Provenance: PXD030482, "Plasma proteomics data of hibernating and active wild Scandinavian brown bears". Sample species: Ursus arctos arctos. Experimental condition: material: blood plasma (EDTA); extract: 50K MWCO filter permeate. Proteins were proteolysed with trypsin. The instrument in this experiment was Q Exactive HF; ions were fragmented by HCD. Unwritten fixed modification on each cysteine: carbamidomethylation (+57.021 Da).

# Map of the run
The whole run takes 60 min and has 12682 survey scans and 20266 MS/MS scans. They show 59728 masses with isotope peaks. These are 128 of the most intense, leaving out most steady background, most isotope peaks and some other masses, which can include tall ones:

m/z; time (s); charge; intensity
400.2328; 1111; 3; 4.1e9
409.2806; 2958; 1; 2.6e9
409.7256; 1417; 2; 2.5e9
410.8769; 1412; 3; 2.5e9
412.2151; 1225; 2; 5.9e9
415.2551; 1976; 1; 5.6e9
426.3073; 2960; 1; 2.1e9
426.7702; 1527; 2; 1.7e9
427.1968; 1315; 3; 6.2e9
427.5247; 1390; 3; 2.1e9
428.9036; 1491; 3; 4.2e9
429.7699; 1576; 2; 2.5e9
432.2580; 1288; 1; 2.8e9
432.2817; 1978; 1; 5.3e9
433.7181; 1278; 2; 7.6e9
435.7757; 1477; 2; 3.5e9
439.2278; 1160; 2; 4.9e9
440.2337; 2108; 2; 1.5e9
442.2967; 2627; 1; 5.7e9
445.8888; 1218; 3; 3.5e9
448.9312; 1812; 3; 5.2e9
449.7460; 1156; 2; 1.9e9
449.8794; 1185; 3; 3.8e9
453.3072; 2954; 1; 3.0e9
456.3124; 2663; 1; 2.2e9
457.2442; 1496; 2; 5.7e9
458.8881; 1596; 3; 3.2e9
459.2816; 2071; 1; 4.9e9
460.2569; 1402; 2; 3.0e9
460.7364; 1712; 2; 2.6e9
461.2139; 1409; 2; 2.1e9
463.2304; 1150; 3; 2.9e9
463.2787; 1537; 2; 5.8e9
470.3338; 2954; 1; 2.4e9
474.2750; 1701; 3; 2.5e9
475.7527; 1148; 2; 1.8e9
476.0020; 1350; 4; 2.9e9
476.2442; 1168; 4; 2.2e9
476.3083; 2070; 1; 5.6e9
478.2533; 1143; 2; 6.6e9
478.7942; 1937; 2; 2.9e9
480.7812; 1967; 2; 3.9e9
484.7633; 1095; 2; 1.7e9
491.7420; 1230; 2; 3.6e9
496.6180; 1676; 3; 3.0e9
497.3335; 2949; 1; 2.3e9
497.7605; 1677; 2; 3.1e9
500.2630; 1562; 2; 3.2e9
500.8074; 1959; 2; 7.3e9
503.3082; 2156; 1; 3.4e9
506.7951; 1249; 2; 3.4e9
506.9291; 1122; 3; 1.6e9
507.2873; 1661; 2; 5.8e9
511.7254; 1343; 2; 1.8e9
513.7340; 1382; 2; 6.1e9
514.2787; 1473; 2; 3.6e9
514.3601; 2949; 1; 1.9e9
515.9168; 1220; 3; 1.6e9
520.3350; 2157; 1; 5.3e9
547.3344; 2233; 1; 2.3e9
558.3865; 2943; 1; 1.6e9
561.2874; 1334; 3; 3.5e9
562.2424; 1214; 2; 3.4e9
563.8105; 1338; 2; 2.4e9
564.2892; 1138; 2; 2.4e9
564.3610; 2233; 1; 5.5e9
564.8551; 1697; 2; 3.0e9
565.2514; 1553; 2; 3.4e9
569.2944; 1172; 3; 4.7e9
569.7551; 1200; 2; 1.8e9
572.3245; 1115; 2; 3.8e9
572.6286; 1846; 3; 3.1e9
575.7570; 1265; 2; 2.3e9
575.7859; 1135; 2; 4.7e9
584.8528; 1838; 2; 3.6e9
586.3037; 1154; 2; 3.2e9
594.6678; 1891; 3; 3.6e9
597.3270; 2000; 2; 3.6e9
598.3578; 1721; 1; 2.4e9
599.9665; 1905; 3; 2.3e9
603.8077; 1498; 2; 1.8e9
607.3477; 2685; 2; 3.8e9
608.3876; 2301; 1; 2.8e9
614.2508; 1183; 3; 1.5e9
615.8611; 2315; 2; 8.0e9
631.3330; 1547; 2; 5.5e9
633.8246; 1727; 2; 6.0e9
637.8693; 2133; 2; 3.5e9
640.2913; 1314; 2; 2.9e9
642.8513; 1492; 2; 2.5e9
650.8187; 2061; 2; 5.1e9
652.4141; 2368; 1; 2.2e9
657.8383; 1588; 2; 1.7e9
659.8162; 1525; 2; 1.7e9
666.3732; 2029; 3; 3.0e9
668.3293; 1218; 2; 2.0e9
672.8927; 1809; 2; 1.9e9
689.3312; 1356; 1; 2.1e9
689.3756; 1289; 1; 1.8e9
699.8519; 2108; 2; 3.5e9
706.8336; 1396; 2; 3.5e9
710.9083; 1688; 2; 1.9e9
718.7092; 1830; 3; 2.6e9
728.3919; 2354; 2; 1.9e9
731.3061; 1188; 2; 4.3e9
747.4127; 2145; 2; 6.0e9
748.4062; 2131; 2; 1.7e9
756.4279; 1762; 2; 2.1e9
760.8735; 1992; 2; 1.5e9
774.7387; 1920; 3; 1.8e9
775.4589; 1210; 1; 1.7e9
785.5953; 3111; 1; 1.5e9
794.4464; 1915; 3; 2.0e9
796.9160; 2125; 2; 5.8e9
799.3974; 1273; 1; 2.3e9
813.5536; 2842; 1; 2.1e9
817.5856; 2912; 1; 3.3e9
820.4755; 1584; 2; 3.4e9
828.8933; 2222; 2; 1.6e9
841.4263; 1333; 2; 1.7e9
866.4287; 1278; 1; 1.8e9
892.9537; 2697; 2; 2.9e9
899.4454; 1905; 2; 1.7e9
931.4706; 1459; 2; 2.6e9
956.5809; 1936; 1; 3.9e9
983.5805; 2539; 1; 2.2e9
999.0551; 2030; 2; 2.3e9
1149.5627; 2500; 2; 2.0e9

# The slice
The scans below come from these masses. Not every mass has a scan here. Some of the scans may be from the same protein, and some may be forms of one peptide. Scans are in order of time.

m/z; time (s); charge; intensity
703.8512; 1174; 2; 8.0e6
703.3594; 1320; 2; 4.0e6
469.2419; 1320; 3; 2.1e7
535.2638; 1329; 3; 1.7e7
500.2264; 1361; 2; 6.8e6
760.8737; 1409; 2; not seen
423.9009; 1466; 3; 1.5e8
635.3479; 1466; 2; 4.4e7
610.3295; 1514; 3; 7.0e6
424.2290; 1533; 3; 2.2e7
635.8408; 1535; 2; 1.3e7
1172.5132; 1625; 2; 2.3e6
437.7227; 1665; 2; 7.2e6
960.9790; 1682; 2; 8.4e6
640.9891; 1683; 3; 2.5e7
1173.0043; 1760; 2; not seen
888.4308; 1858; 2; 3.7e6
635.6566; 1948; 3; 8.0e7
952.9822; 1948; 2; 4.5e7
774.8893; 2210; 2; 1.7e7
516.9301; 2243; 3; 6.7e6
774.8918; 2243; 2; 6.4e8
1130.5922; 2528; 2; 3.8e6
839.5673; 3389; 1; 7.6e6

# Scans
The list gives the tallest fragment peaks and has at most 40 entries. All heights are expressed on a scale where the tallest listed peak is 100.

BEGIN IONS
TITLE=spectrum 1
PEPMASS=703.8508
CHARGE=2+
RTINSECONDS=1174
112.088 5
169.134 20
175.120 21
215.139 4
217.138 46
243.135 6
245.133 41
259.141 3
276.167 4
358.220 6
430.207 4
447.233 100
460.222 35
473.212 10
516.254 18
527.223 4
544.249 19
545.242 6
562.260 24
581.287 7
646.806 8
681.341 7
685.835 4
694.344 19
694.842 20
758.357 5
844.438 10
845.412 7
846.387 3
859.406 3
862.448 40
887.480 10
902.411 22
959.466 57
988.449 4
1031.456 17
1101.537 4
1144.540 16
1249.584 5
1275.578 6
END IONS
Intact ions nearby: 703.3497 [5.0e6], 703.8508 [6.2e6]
Top hit: IMLEGSGRDGNTR selected as M+1
ID confidence: 0.99
Source protein: Fibrinogen alpha chain (A0A452RFM8, Ursus americanus)
Explained peaks: 447.233 (y4); 959.466 (b9); 217.138 (a2); 245.133 (b2); 460.222 (y9^2+); 562.260 (y5); 902.411 (y9-NH3); 175.120 (y1); 694.842 (p-NH3^2+); 544.249 (y5-H2O); 694.344 (p-H2O^2+); 1031.456 (y10-NH3); 1144.540 (y11-NH3); 844.438 (b8); 646.806 (y12^2+); 581.287 (y11^2+); 358.220 (b3); 1275.578 (y12-NH3); 243.135 (int. LE); 112.088 (Imm-R-NH3); 758.357 (y7-NH3); 430.207 (y4-NH3); 276.167 (y2); 215.139 (int. LE-CO); 259.141 (y2-NH3)

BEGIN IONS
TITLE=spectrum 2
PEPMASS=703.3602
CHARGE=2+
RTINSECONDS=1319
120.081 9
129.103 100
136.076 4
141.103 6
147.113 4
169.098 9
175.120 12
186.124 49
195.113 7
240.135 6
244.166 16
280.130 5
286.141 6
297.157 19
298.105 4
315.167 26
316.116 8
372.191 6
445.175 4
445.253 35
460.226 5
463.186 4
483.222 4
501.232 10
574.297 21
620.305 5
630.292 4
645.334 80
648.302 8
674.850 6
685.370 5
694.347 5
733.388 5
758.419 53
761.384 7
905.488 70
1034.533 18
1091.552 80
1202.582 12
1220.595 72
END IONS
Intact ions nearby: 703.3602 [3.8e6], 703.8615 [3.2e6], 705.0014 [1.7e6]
Top hit: GKEGEFIAEGGGVR
ID confidence: 0.99
Source protein: Fibrinogen alpha chain (A0A452RFM8, Ursus americanus)
Explained peaks: 1091.552 (y11); 645.334 (y7); 1220.595 (y12); 905.488 (y9); 758.419 (y8); 186.124 (b2); 445.253 (y5); 315.167 (b3); 574.297 (y6); 297.157 (b3-H2O); 1034.533 (y10); 1202.582 (y12-H2O); 175.120 (y1); 501.232 (b5); 169.098 (b2-NH3); 120.081 (Imm-F); 648.302 (b6); 316.116 (int. EGE); 761.384 (b7); 372.191 (b4); 674.850 (y13^2+); 733.388 (a7); 620.305 (a6); 630.292 (b6-H2O); 298.105 (int. EGE-H2O); 463.186 (int. EGEF); 483.222 (b5-H2O)

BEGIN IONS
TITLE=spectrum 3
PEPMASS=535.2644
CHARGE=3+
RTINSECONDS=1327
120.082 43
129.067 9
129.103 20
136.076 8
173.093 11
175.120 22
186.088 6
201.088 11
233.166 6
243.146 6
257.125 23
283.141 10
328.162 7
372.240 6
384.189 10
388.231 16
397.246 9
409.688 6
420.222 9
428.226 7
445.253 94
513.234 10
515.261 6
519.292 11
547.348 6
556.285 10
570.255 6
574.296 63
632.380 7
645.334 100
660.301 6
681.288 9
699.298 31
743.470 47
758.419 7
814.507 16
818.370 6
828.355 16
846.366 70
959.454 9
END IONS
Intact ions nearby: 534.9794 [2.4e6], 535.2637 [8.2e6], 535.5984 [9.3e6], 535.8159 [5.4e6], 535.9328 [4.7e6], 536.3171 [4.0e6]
Top hit: TD(-h2o)GKEGEFIAEGGGVR
ID confidence: 0.50
Competing matches: T(-h2o)DGKEGEFIAEGGGVR [0.30]; TDGKE(-h2o)GEFIAEGGGVR [0.05]
The site of the modification is ambiguous.
Source protein: Fibrinogen alpha chain (A0A452RFM8, Ursus americanus)
Explained peaks (top candidate): 645.334 (y7); 445.253 (y5); 846.366 (b8); 574.296 (y6); 120.082 (Imm-F); 699.298 (b7); 175.120 (y1); 828.355 (b8-H2O); 388.231 (y4); 173.093 (int. AE-CO); 201.088 (int. AE); 283.141 (int. D(-h2o)GK); 384.189 (b4); 556.285 (y6-H2O); 513.234 (b5); 959.454 (b9); 681.288 (b7-H2O); 428.226 (y5-NH3); 758.419 (y8); 818.370 (a8); 570.255 (b6)

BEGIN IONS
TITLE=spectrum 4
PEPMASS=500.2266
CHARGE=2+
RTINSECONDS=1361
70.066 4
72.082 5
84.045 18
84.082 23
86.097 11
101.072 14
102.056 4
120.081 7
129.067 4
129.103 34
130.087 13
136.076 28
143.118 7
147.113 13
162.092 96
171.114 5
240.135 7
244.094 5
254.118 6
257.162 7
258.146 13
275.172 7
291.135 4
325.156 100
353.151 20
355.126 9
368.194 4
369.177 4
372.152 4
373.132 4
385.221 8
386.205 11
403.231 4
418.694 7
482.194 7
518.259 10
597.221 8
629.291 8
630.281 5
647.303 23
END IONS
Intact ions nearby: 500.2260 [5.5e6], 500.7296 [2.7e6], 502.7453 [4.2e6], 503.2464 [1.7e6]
Top hit: (+26)-YYEDQQK
ID confidence: 0.80
Source protein: Fibrinogen alpha chain (A0A452RFM8, Ursus americanus), if the peptide is right
Explained peaks: 325.156 (a2); 162.092 (a1); 129.103 (y1-H2O); 136.076 (Imm-Y); 647.303 (y5); 84.082 (Imm-K-NH3); 353.151 (b2); 84.045 (Imm-E-H2O); 101.072 (Imm-Q); 147.113 (y1); 258.146 (y2-NH3); 130.087 (y1-NH3); 386.205 (y3-NH3); 518.259 (y4); 629.291 (y5-H2O); 597.221 (b4); 385.221 (y3-H2O); 257.162 (y2-H2O); 482.194 (b3); 275.172 (y2); 244.094 (int. DQ); 630.281 (y5-NH3); 102.056 (Imm-E); 372.152 (int. DQQ); 403.231 (y3)

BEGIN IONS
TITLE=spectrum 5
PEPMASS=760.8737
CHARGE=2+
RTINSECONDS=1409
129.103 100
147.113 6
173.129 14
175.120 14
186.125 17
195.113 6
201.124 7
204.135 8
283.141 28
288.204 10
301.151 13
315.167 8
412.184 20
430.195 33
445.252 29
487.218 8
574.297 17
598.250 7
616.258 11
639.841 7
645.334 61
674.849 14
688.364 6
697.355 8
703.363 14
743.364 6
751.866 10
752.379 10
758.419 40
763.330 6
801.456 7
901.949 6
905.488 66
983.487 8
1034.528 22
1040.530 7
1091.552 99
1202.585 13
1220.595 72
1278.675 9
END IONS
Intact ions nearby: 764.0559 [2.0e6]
Compared with scan 2, this peptide measures about 115.03 Da heavier. Recurring here: that scan's y6, y7, y8, y9, y10, y11, y12 and y13^2+. Moved by the same mass: that scan's b2 to 301.151 (b3 here), b3 to 430.195 (b4 here), b4 to 487.218 (b5 here), b5 to 616.258 (b6 here), b6 to 763.330 (b7 here).
Top hit: DGKEGEFIAEGGGVR
ID confidence: 0.99
Source protein: Fibrinogen alpha chain (A0A452RFM8, Ursus americanus)
Explained peaks: 1091.552 (y11); 1220.595 (y12); 905.488 (y9); 645.334 (y7); 758.419 (y8); 430.195 (b4); 445.252 (y5); 283.141 (b3-H2O); 1034.528 (y10); 412.184 (b4-H2O); 574.297 (y6); 186.125 (int. GK); 175.120 (y1); 674.849 (y13^2+); 703.363 (y14^2+); 301.151 (b3); 1202.585 (y12-H2O); 616.258 (b6); 751.866 (p-H2O^2+); 315.167 (int. GKE); 487.218 (b5); 598.250 (b6-H2O); 763.330 (b7)

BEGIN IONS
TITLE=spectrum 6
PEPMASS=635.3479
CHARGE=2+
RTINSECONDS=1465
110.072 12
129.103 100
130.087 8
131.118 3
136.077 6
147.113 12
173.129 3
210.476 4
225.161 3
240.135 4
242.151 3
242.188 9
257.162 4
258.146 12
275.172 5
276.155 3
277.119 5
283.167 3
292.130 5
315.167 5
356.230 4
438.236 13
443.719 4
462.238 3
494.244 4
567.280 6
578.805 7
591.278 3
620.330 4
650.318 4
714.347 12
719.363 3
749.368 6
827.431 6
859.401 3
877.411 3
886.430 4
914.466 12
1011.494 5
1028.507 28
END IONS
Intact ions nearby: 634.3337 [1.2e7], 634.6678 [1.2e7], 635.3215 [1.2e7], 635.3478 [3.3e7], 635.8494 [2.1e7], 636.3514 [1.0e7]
Top hit: LKNSLFEYQK
ID confidence: 0.99
Source protein: Fibrinogen alpha chain (A0A452RFM8, Ursus americanus)
Explained peaks: 129.103 (y1-H2O); 1028.507 (y8); 438.236 (y3); 147.113 (y1); 714.347 (y5); 258.146 (y2-NH3); 914.466 (y7); 242.188 (b2); 130.087 (y1-NH3); 578.805 (y9^2+); 567.280 (y4); 136.077 (Imm-Y); 827.431 (y6); 292.130 (int. YQ); 315.167 (int. NSL); 275.172 (y2); 277.119 (int. FE); 356.230 (b3); 257.162 (y2-H2O); 462.238 (int. NSLF); 225.161 (b2-NH3)

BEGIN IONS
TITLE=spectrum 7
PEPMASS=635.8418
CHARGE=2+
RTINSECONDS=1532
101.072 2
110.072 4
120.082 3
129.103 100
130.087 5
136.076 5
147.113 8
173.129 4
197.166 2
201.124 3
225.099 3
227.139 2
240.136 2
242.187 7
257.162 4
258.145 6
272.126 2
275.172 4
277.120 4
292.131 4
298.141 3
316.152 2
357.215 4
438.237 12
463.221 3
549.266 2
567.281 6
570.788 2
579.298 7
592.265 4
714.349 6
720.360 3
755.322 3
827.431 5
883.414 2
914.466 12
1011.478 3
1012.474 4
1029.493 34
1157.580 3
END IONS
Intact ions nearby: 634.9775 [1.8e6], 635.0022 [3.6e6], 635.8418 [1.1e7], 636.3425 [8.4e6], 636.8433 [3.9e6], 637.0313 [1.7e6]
Against scan 6, the neutral mass is about 0.99 Da heavier. Shared peaks include scan 6's b2, y1, y2, y3, y4, y5, y6 and y7. Moved by the same mass, divided by the ion's charge: scan 6's b3 to 357.215, y8 to 1029.493, y9^2+ to 579.298.
Top hit: LKN(deam)SLFEYQK
ID confidence: 0.99
Source protein: Fibrinogen alpha chain (A0A452RFM8, Ursus americanus)
Explained peaks: 129.103 (y1-H2O); 1029.493 (y8); 438.237 (y3); 914.466 (y7); 147.113 (y1); 579.298 (y9^2+); 242.187 (b2); 714.349 (y5); 258.145 (y2-NH3); 567.281 (y4); 130.087 (y1-NH3); 136.076 (Imm-Y); 827.431 (y6); 292.131 (int. YQ); 1012.474 (y8-NH3); 277.120 (int. FE); 173.129 (int. SL-CO); 275.172 (y2); 257.162 (y2-H2O); 357.215 (b3); 201.124 (int. SL); 120.082 (Imm-F); 1011.478 (y8-H2O); 463.221 (int. N(deam)SLF); 298.141 (int. N(deam)SL-H2O); 1157.580 (y9); 570.788 (y9-NH3^2+); 316.152 (int. N(deam)SL); 101.072 (Imm-Q); 549.266 (y4-H2O)

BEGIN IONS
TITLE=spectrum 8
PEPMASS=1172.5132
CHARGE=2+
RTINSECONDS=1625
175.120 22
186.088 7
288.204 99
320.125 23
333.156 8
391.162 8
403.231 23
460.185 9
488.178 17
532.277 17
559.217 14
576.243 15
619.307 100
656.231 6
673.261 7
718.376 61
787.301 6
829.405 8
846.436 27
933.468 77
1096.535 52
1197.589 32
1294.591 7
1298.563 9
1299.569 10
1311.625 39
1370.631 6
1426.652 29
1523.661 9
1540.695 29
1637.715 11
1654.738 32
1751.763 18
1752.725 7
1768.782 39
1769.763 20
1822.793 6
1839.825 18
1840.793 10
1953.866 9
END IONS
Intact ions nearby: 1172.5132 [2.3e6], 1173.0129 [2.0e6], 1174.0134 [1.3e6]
Top hit: GDFANANNNDNTYSQVSEDLR
ID confidence: 0.99
Source protein: Fibrinogen alpha chain (A0A452RFM8, Ursus americanus)
Explained peaks: 619.307 (y5); 288.204 (y2); 933.468 (y8); 718.376 (y6); 1096.535 (y9); 1768.782 (y15); 1311.625 (y11); 1197.589 (y10); 1654.738 (y14); 1426.652 (y12); 1540.695 (y13); 846.436 (y7); 403.231 (y3); 320.125 (b3); 175.120 (y1); 1839.825 (y16); 1751.763 (y15-NH3); 532.277 (y4); 488.178 (b5-NH3); 576.243 (b6); 559.217 (b6-NH3); 1637.715 (y14-NH3); 1953.866 (y17); 1523.661 (y13-NH3); 333.156 (int. FAN); 391.162 (b4); 829.405 (y7-NH3); 186.088 (int. AN); 1294.591 (y11-NH3); 673.261 (b7-NH3); 787.301 (b8-NH3); 1822.793 (y16-NH3)

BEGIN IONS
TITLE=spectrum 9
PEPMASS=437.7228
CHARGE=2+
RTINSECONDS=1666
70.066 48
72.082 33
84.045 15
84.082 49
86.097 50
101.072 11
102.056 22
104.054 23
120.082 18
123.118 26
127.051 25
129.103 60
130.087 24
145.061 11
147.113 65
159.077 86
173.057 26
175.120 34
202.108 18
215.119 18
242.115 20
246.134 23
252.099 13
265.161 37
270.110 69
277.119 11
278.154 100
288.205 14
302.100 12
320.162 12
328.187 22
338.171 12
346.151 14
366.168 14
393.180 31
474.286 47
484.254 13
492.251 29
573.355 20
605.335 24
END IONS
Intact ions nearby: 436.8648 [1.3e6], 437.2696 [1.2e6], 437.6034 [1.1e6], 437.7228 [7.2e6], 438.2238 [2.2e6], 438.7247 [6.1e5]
Top hit: (+26)-DQLVDMK
ID confidence: 0.85
Source protein: Fibrinogen alpha chain (A0A452RFM8, Ursus americanus)
Explained peaks: 278.154 (y2); 270.110 (b2); 147.113 (y1); 129.103 (y1-H2O); 86.097 (Imm-L/I); 84.082 (Imm-K-NH3); 72.082 (Imm-V); 393.180 (y3); 492.251 (y4); 130.087 (y1-NH3); 605.335 (y5); 104.054 (Imm-M); 328.187 (int. LVD); 242.115 (a2); 84.045 (Imm-Q-NH3); 366.168 (b3-NH3); 252.099 (b2-H2O); 101.072 (Imm-Q)

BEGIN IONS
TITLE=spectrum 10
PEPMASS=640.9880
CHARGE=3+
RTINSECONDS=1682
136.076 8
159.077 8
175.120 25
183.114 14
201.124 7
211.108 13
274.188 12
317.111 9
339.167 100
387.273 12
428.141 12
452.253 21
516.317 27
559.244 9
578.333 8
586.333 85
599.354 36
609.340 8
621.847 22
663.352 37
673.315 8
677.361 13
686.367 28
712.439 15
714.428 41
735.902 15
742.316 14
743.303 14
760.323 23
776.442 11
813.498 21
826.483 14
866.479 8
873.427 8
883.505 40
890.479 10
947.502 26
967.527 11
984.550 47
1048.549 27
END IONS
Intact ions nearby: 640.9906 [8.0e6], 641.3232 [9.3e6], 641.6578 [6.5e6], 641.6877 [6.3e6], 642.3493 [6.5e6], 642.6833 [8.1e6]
Top hit: NNKDSNSLTGNIM(ox)EIVR
ID confidence: 0.99
Source protein: Fibrinogen alpha chain (A0A452RFM8, Ursus americanus)
Explained peaks: 984.550 (y9-CH4SO); 883.505 (y8-CH4SO); 663.352 (y5); 599.354 (y5-CH4SO); 1048.549 (y9); 516.317 (y4); 947.502 (y8); 175.120 (y1); 760.323 (b7); 712.439 (y6-CH4SO); 742.316 (b7-H2O); 826.483 (y7-CH4SO); 743.303 (b7-NH3); 274.188 (y2); 387.273 (y3); 776.442 (y6); 890.479 (y7); 559.244 (b5); 317.111 (int. DSN)

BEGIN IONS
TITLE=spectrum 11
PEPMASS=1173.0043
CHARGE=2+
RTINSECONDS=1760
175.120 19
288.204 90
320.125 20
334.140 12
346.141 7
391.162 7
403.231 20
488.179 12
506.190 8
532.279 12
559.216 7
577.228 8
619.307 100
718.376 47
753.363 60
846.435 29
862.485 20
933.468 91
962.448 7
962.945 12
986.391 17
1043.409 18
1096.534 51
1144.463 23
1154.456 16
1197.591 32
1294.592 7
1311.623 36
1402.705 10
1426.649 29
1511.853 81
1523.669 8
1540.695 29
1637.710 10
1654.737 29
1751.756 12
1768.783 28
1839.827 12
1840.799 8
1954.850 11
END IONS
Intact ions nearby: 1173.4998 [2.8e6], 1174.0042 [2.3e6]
Compared with scan 8, this peptide measures about 0.98 Da heavier. The peaks in common include scan 8's y8, y9, y11, y12, y13, y14, y15 and y16. Shifted by that mass: scan 8's b6 to 577.228, y17 to 1954.850.
Top hit: GDFAN(deam)ANNNDNTYSQVSEDLR
ID confidence: 0.99
Source protein: Fibrinogen alpha chain (A0A452RFM8, Ursus americanus)
Explained peaks: 619.307 (y5); 933.468 (y8); 288.204 (y2); 1096.534 (y9); 718.376 (y6); 1311.623 (y11); 1426.649 (y12); 1654.737 (y14); 1540.695 (y13); 846.435 (y7); 1768.783 (y15); 403.231 (y3); 320.125 (b3); 175.120 (y1); 334.140 (int. DFA); 1839.827 (y16); 532.279 (y4); 1751.756 (y15-NH3); 488.179 (b5-H2O); 1954.850 (y17); 1637.710 (y14-NH3); 577.228 (b6); 1523.669 (y13-NH3); 506.190 (b5); 559.216 (b6-H2O); 391.162 (b4); 1294.592 (y11-NH3)

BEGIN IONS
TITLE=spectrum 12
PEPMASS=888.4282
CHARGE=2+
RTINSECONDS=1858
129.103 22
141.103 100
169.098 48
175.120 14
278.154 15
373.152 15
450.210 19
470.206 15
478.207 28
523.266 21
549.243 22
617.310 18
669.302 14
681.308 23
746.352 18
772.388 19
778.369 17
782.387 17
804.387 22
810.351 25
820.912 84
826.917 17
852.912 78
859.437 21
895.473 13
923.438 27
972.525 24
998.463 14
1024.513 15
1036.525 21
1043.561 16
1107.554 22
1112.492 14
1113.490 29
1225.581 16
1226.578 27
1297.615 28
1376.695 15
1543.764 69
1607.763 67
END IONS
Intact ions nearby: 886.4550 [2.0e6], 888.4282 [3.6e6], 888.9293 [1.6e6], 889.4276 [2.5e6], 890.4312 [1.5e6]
Top hit: APPGW(diox)QALLEM(ox)QQMK
ID confidence: 0.80
Source protein: Fibrinogen alpha chain (A0A452RFM8, Ursus americanus), if the peptide is right
Explained peaks: 141.103 (a2); 820.912 (y14-CH4SO^2+); 852.912 (y14^2+); 1543.764 (y13-CH4SO); 1607.763 (y13); 169.098 (b2); 923.438 (y7); 810.351 (y6); 972.525 (y8-CH4SO); 681.308 (y5); 129.103 (y1-H2O); 804.387 (y13^2+); 1107.554 (y9); 859.437 (y7-CH4SO); 1036.525 (y8); 772.388 (y13-CH4SO^2+); 746.352 (y6-CH4SO); 617.310 (y5-CH4SO); 1043.561 (y9-CH4SO); 278.154 (y2); 373.152 (int. PGW(diox)); 470.206 (int. PPGW(diox)); 669.302 (b6)

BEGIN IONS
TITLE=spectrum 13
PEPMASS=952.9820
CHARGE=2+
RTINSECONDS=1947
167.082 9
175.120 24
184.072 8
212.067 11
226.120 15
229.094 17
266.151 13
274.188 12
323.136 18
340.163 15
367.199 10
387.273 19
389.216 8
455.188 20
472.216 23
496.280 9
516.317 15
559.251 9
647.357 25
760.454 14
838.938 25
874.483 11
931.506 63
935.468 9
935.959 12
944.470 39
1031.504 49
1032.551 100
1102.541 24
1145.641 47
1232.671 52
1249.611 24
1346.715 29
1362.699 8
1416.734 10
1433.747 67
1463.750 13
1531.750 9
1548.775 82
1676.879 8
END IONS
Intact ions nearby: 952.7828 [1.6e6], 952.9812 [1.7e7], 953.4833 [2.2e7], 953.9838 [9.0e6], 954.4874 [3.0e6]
Against scan 10, the neutral mass is about 15.99 Da lighter. The peaks in common include scan 10's b5, y1, y2, y3 and y4. Moved by the same mass: that scan's y5 to 647.357, y7 to 874.483, y8 to 931.506, y9 to 1032.551.
Top hit: NNKDSNSLTGNIMEIVR
ID confidence: 0.99
Source protein: Fibrinogen alpha chain (A0A452RFM8, Ursus americanus)
Explained peaks: 1032.551 (y9); 1548.775 (y14); 1433.747 (y13); 931.506 (y8); 1232.671 (y11); 1145.641 (y10); 944.470 (p-NH3^2+); 1346.715 (y12); 647.357 (y5); 838.938 (y15^2+); 175.120 (y1); 472.216 (b4); 455.188 (b4-NH3); 387.273 (y3); 229.094 (b2); 340.163 (b3-NH3); 516.317 (y4); 274.188 (y2); 874.483 (y7); 212.067 (b2-NH3); 559.251 (b5); 1531.750 (y14-NH3); 1676.879 (y15)

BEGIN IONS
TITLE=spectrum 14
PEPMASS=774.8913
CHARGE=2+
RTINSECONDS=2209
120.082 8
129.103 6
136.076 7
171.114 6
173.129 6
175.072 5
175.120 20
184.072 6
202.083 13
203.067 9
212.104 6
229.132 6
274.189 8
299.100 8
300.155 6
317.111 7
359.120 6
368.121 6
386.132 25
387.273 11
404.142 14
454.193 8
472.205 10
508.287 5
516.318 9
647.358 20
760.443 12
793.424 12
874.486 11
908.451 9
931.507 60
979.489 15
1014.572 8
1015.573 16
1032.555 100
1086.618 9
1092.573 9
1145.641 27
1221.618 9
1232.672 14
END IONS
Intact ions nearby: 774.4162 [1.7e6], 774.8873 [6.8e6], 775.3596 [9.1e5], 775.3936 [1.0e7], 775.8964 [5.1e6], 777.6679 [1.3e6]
Against scan 13, this peptide measures about 356.18 Da lighter. Shared peaks include that scan's y3, y4, y5, y7, y8, y9, y10 and y11. Moved by the same mass: scan 13's b5 to 203.067 (b2 here).
Top hit: DSNSLTGNIMEIVR
ID confidence: 0.99
Source protein: Fibrinogen alpha chain (A0A452RFM8, Ursus americanus)
Explained peaks: 1032.555 (y9); 931.507 (y8); 1145.641 (y10); 386.132 (b4-H2O); 647.358 (y5); 175.120 (y1); 404.142 (b4); 1232.672 (y11); 202.083 (int. SN); 760.443 (y6); 387.273 (y3); 874.486 (y7); 516.318 (y4); 203.067 (b2); 299.100 (b3-H2O); 274.189 (y2); 317.111 (b3); 184.072 (int. SN-H2O); 175.072 (a2)
Apparently also in the isolation window: GATVELADGVEGYLR [z=2] - 508.287 (y4); 793.424 (y7); 908.451 (y8); 979.489 (y9); 1092.573 (y10); 1221.618 (y11)

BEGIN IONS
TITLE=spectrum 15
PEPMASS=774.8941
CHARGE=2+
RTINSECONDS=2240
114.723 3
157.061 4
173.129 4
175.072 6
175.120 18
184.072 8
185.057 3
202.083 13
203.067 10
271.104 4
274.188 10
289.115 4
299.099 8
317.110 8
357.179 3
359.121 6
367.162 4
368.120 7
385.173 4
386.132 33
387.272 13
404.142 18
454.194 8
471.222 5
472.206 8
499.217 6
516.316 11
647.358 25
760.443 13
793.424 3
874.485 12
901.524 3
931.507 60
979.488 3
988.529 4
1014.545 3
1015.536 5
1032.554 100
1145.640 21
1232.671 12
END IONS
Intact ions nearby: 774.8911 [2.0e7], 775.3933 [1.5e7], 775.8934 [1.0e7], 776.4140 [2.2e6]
Same precursor as scan 14. The peaks in common include that scan's y4, y5, y6, y7, y8, y9, y10 and y11.
Top hit: DSNSLTGNIMEIVR
ID confidence: 0.99
Source protein: Fibrinogen alpha chain (A0A452RFM8, Ursus americanus)
Explained peaks: 1032.554 (y9); 931.507 (y8); 386.132 (b4-H2O); 647.358 (y5); 1145.640 (y10); 175.120 (y1); 404.142 (b4); 387.272 (y3); 760.443 (y6); 202.083 (int. SN); 1232.671 (y11); 874.485 (y7); 516.316 (y4); 274.188 (y2); 203.067 (b2); 184.072 (int. SN-H2O); 299.099 (b3-H2O); 317.110 (b3); 175.072 (a2); 499.217 (b5-H2O); 1015.536 (y9-NH3); 289.115 (a3); 185.057 (b2-H2O); 1014.545 (y9-H2O)

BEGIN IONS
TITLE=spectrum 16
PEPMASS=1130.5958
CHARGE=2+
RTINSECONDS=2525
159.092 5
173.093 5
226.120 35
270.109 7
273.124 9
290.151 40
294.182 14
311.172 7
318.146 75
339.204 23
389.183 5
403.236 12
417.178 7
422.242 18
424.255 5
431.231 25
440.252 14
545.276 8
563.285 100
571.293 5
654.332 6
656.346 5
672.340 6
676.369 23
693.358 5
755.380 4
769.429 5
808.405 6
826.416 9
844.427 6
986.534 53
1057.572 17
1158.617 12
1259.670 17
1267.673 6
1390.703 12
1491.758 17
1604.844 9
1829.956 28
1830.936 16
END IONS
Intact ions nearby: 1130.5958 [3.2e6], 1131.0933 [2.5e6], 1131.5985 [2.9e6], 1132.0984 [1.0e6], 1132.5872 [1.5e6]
Top hit: (+26)-QYLPQLTMTTAPNVLPGDFK
ID confidence: 0.90
Source protein: Fibrinogen alpha chain (A0A452RFM8, Ursus americanus)
Explained peaks: 563.285 (y5); 318.146 (b2); 986.534 (y9); 290.151 (a2); 226.120 (int. PQ); 1829.956 (y17); 431.231 (b3); 339.204 (int. LPQ); 676.369 (y6); 1057.572 (y10); 1491.758 (y14); 1259.670 (y12); 440.252 (int. PQLT); 294.182 (y2); 403.236 (a3); 1158.617 (y11); 1390.703 (y13); 1604.844 (y15); 545.276 (y5-H2O); 270.109 (int. PGD); 417.178 (int. PGDF); 311.172 (int. PNV); 672.340 (int. PQLTMT); 173.093 (int. TA); 424.255 (int. PNVL); 769.429 (b6); 571.293 (int. PQLTM); 656.346 (b5)

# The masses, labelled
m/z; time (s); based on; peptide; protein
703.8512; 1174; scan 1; IMLEGSGRDGNTR selected as M+1; Fibrinogen alpha chain (A0A452RFM8)
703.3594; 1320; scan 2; GKEGEFIAEGGGVR; Fibrinogen alpha chain (A0A452RFM8)
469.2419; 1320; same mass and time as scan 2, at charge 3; GKEGEFIAEGGGVR; Fibrinogen alpha chain (A0A452RFM8)
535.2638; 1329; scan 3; TD(-h2o)GKEGEFIAEGGGVR (site uncertain); Fibrinogen alpha chain (A0A452RFM8)
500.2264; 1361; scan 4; (+26)-YYEDQQK (uncertain); Fibrinogen alpha chain (A0A452RFM8), if the peptide is right
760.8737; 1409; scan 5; DGKEGEFIAEGGGVR; Fibrinogen alpha chain (A0A452RFM8)
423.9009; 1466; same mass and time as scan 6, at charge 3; LKNSLFEYQK; Fibrinogen alpha chain (A0A452RFM8)
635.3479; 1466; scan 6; LKNSLFEYQK; Fibrinogen alpha chain (A0A452RFM8)
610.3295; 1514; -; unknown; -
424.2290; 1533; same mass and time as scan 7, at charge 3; LKN(deam)SLFEYQK; Fibrinogen alpha chain (A0A452RFM8)
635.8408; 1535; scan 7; LKN(deam)SLFEYQK; Fibrinogen alpha chain (A0A452RFM8)
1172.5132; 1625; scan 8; GDFANANNNDNTYSQVSEDLR; Fibrinogen alpha chain (A0A452RFM8)
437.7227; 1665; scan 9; (+26)-DQLVDMK; Fibrinogen alpha chain (A0A452RFM8)
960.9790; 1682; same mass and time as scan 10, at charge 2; NNKDSNSLTGNIM(ox)EIVR; Fibrinogen alpha chain (A0A452RFM8)
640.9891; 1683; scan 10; NNKDSNSLTGNIM(ox)EIVR; Fibrinogen alpha chain (A0A452RFM8)
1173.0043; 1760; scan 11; GDFAN(deam)ANNNDNTYSQVSEDLR; Fibrinogen alpha chain (A0A452RFM8)
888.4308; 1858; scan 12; APPGW(diox)QALLEM(ox)QQMK (uncertain); Fibrinogen alpha chain (A0A452RFM8), if the peptide is right
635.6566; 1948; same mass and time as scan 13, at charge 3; NNKDSNSLTGNIMEIVR; Fibrinogen alpha chain (A0A452RFM8)
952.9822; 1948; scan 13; NNKDSNSLTGNIMEIVR; Fibrinogen alpha chain (A0A452RFM8)
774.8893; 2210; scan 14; DSNSLTGNIMEIVR; Fibrinogen alpha chain (A0A452RFM8)
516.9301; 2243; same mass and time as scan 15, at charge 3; DSNSLTGNIMEIVR; Fibrinogen alpha chain (A0A452RFM8)
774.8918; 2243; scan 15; DSNSLTGNIMEIVR; Fibrinogen alpha chain (A0A452RFM8)
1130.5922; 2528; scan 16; (+26)-QYLPQLTMTTAPNVLPGDFK; Fibrinogen alpha chain (A0A452RFM8)
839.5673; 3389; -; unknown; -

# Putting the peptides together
- Scans 1, 2, 3, 5, 6, 7, 8, 9, 10, 11, 13, 14, 15 and 16: 10 peptides of Fibrinogen alpha chain (A0A452RFM8, Ursus americanus). These scans cover residues 20-35, 88-135, 161-167, 219-238 and 259-271 of its 1064 residues. Scans 4 and 12 may belong here too.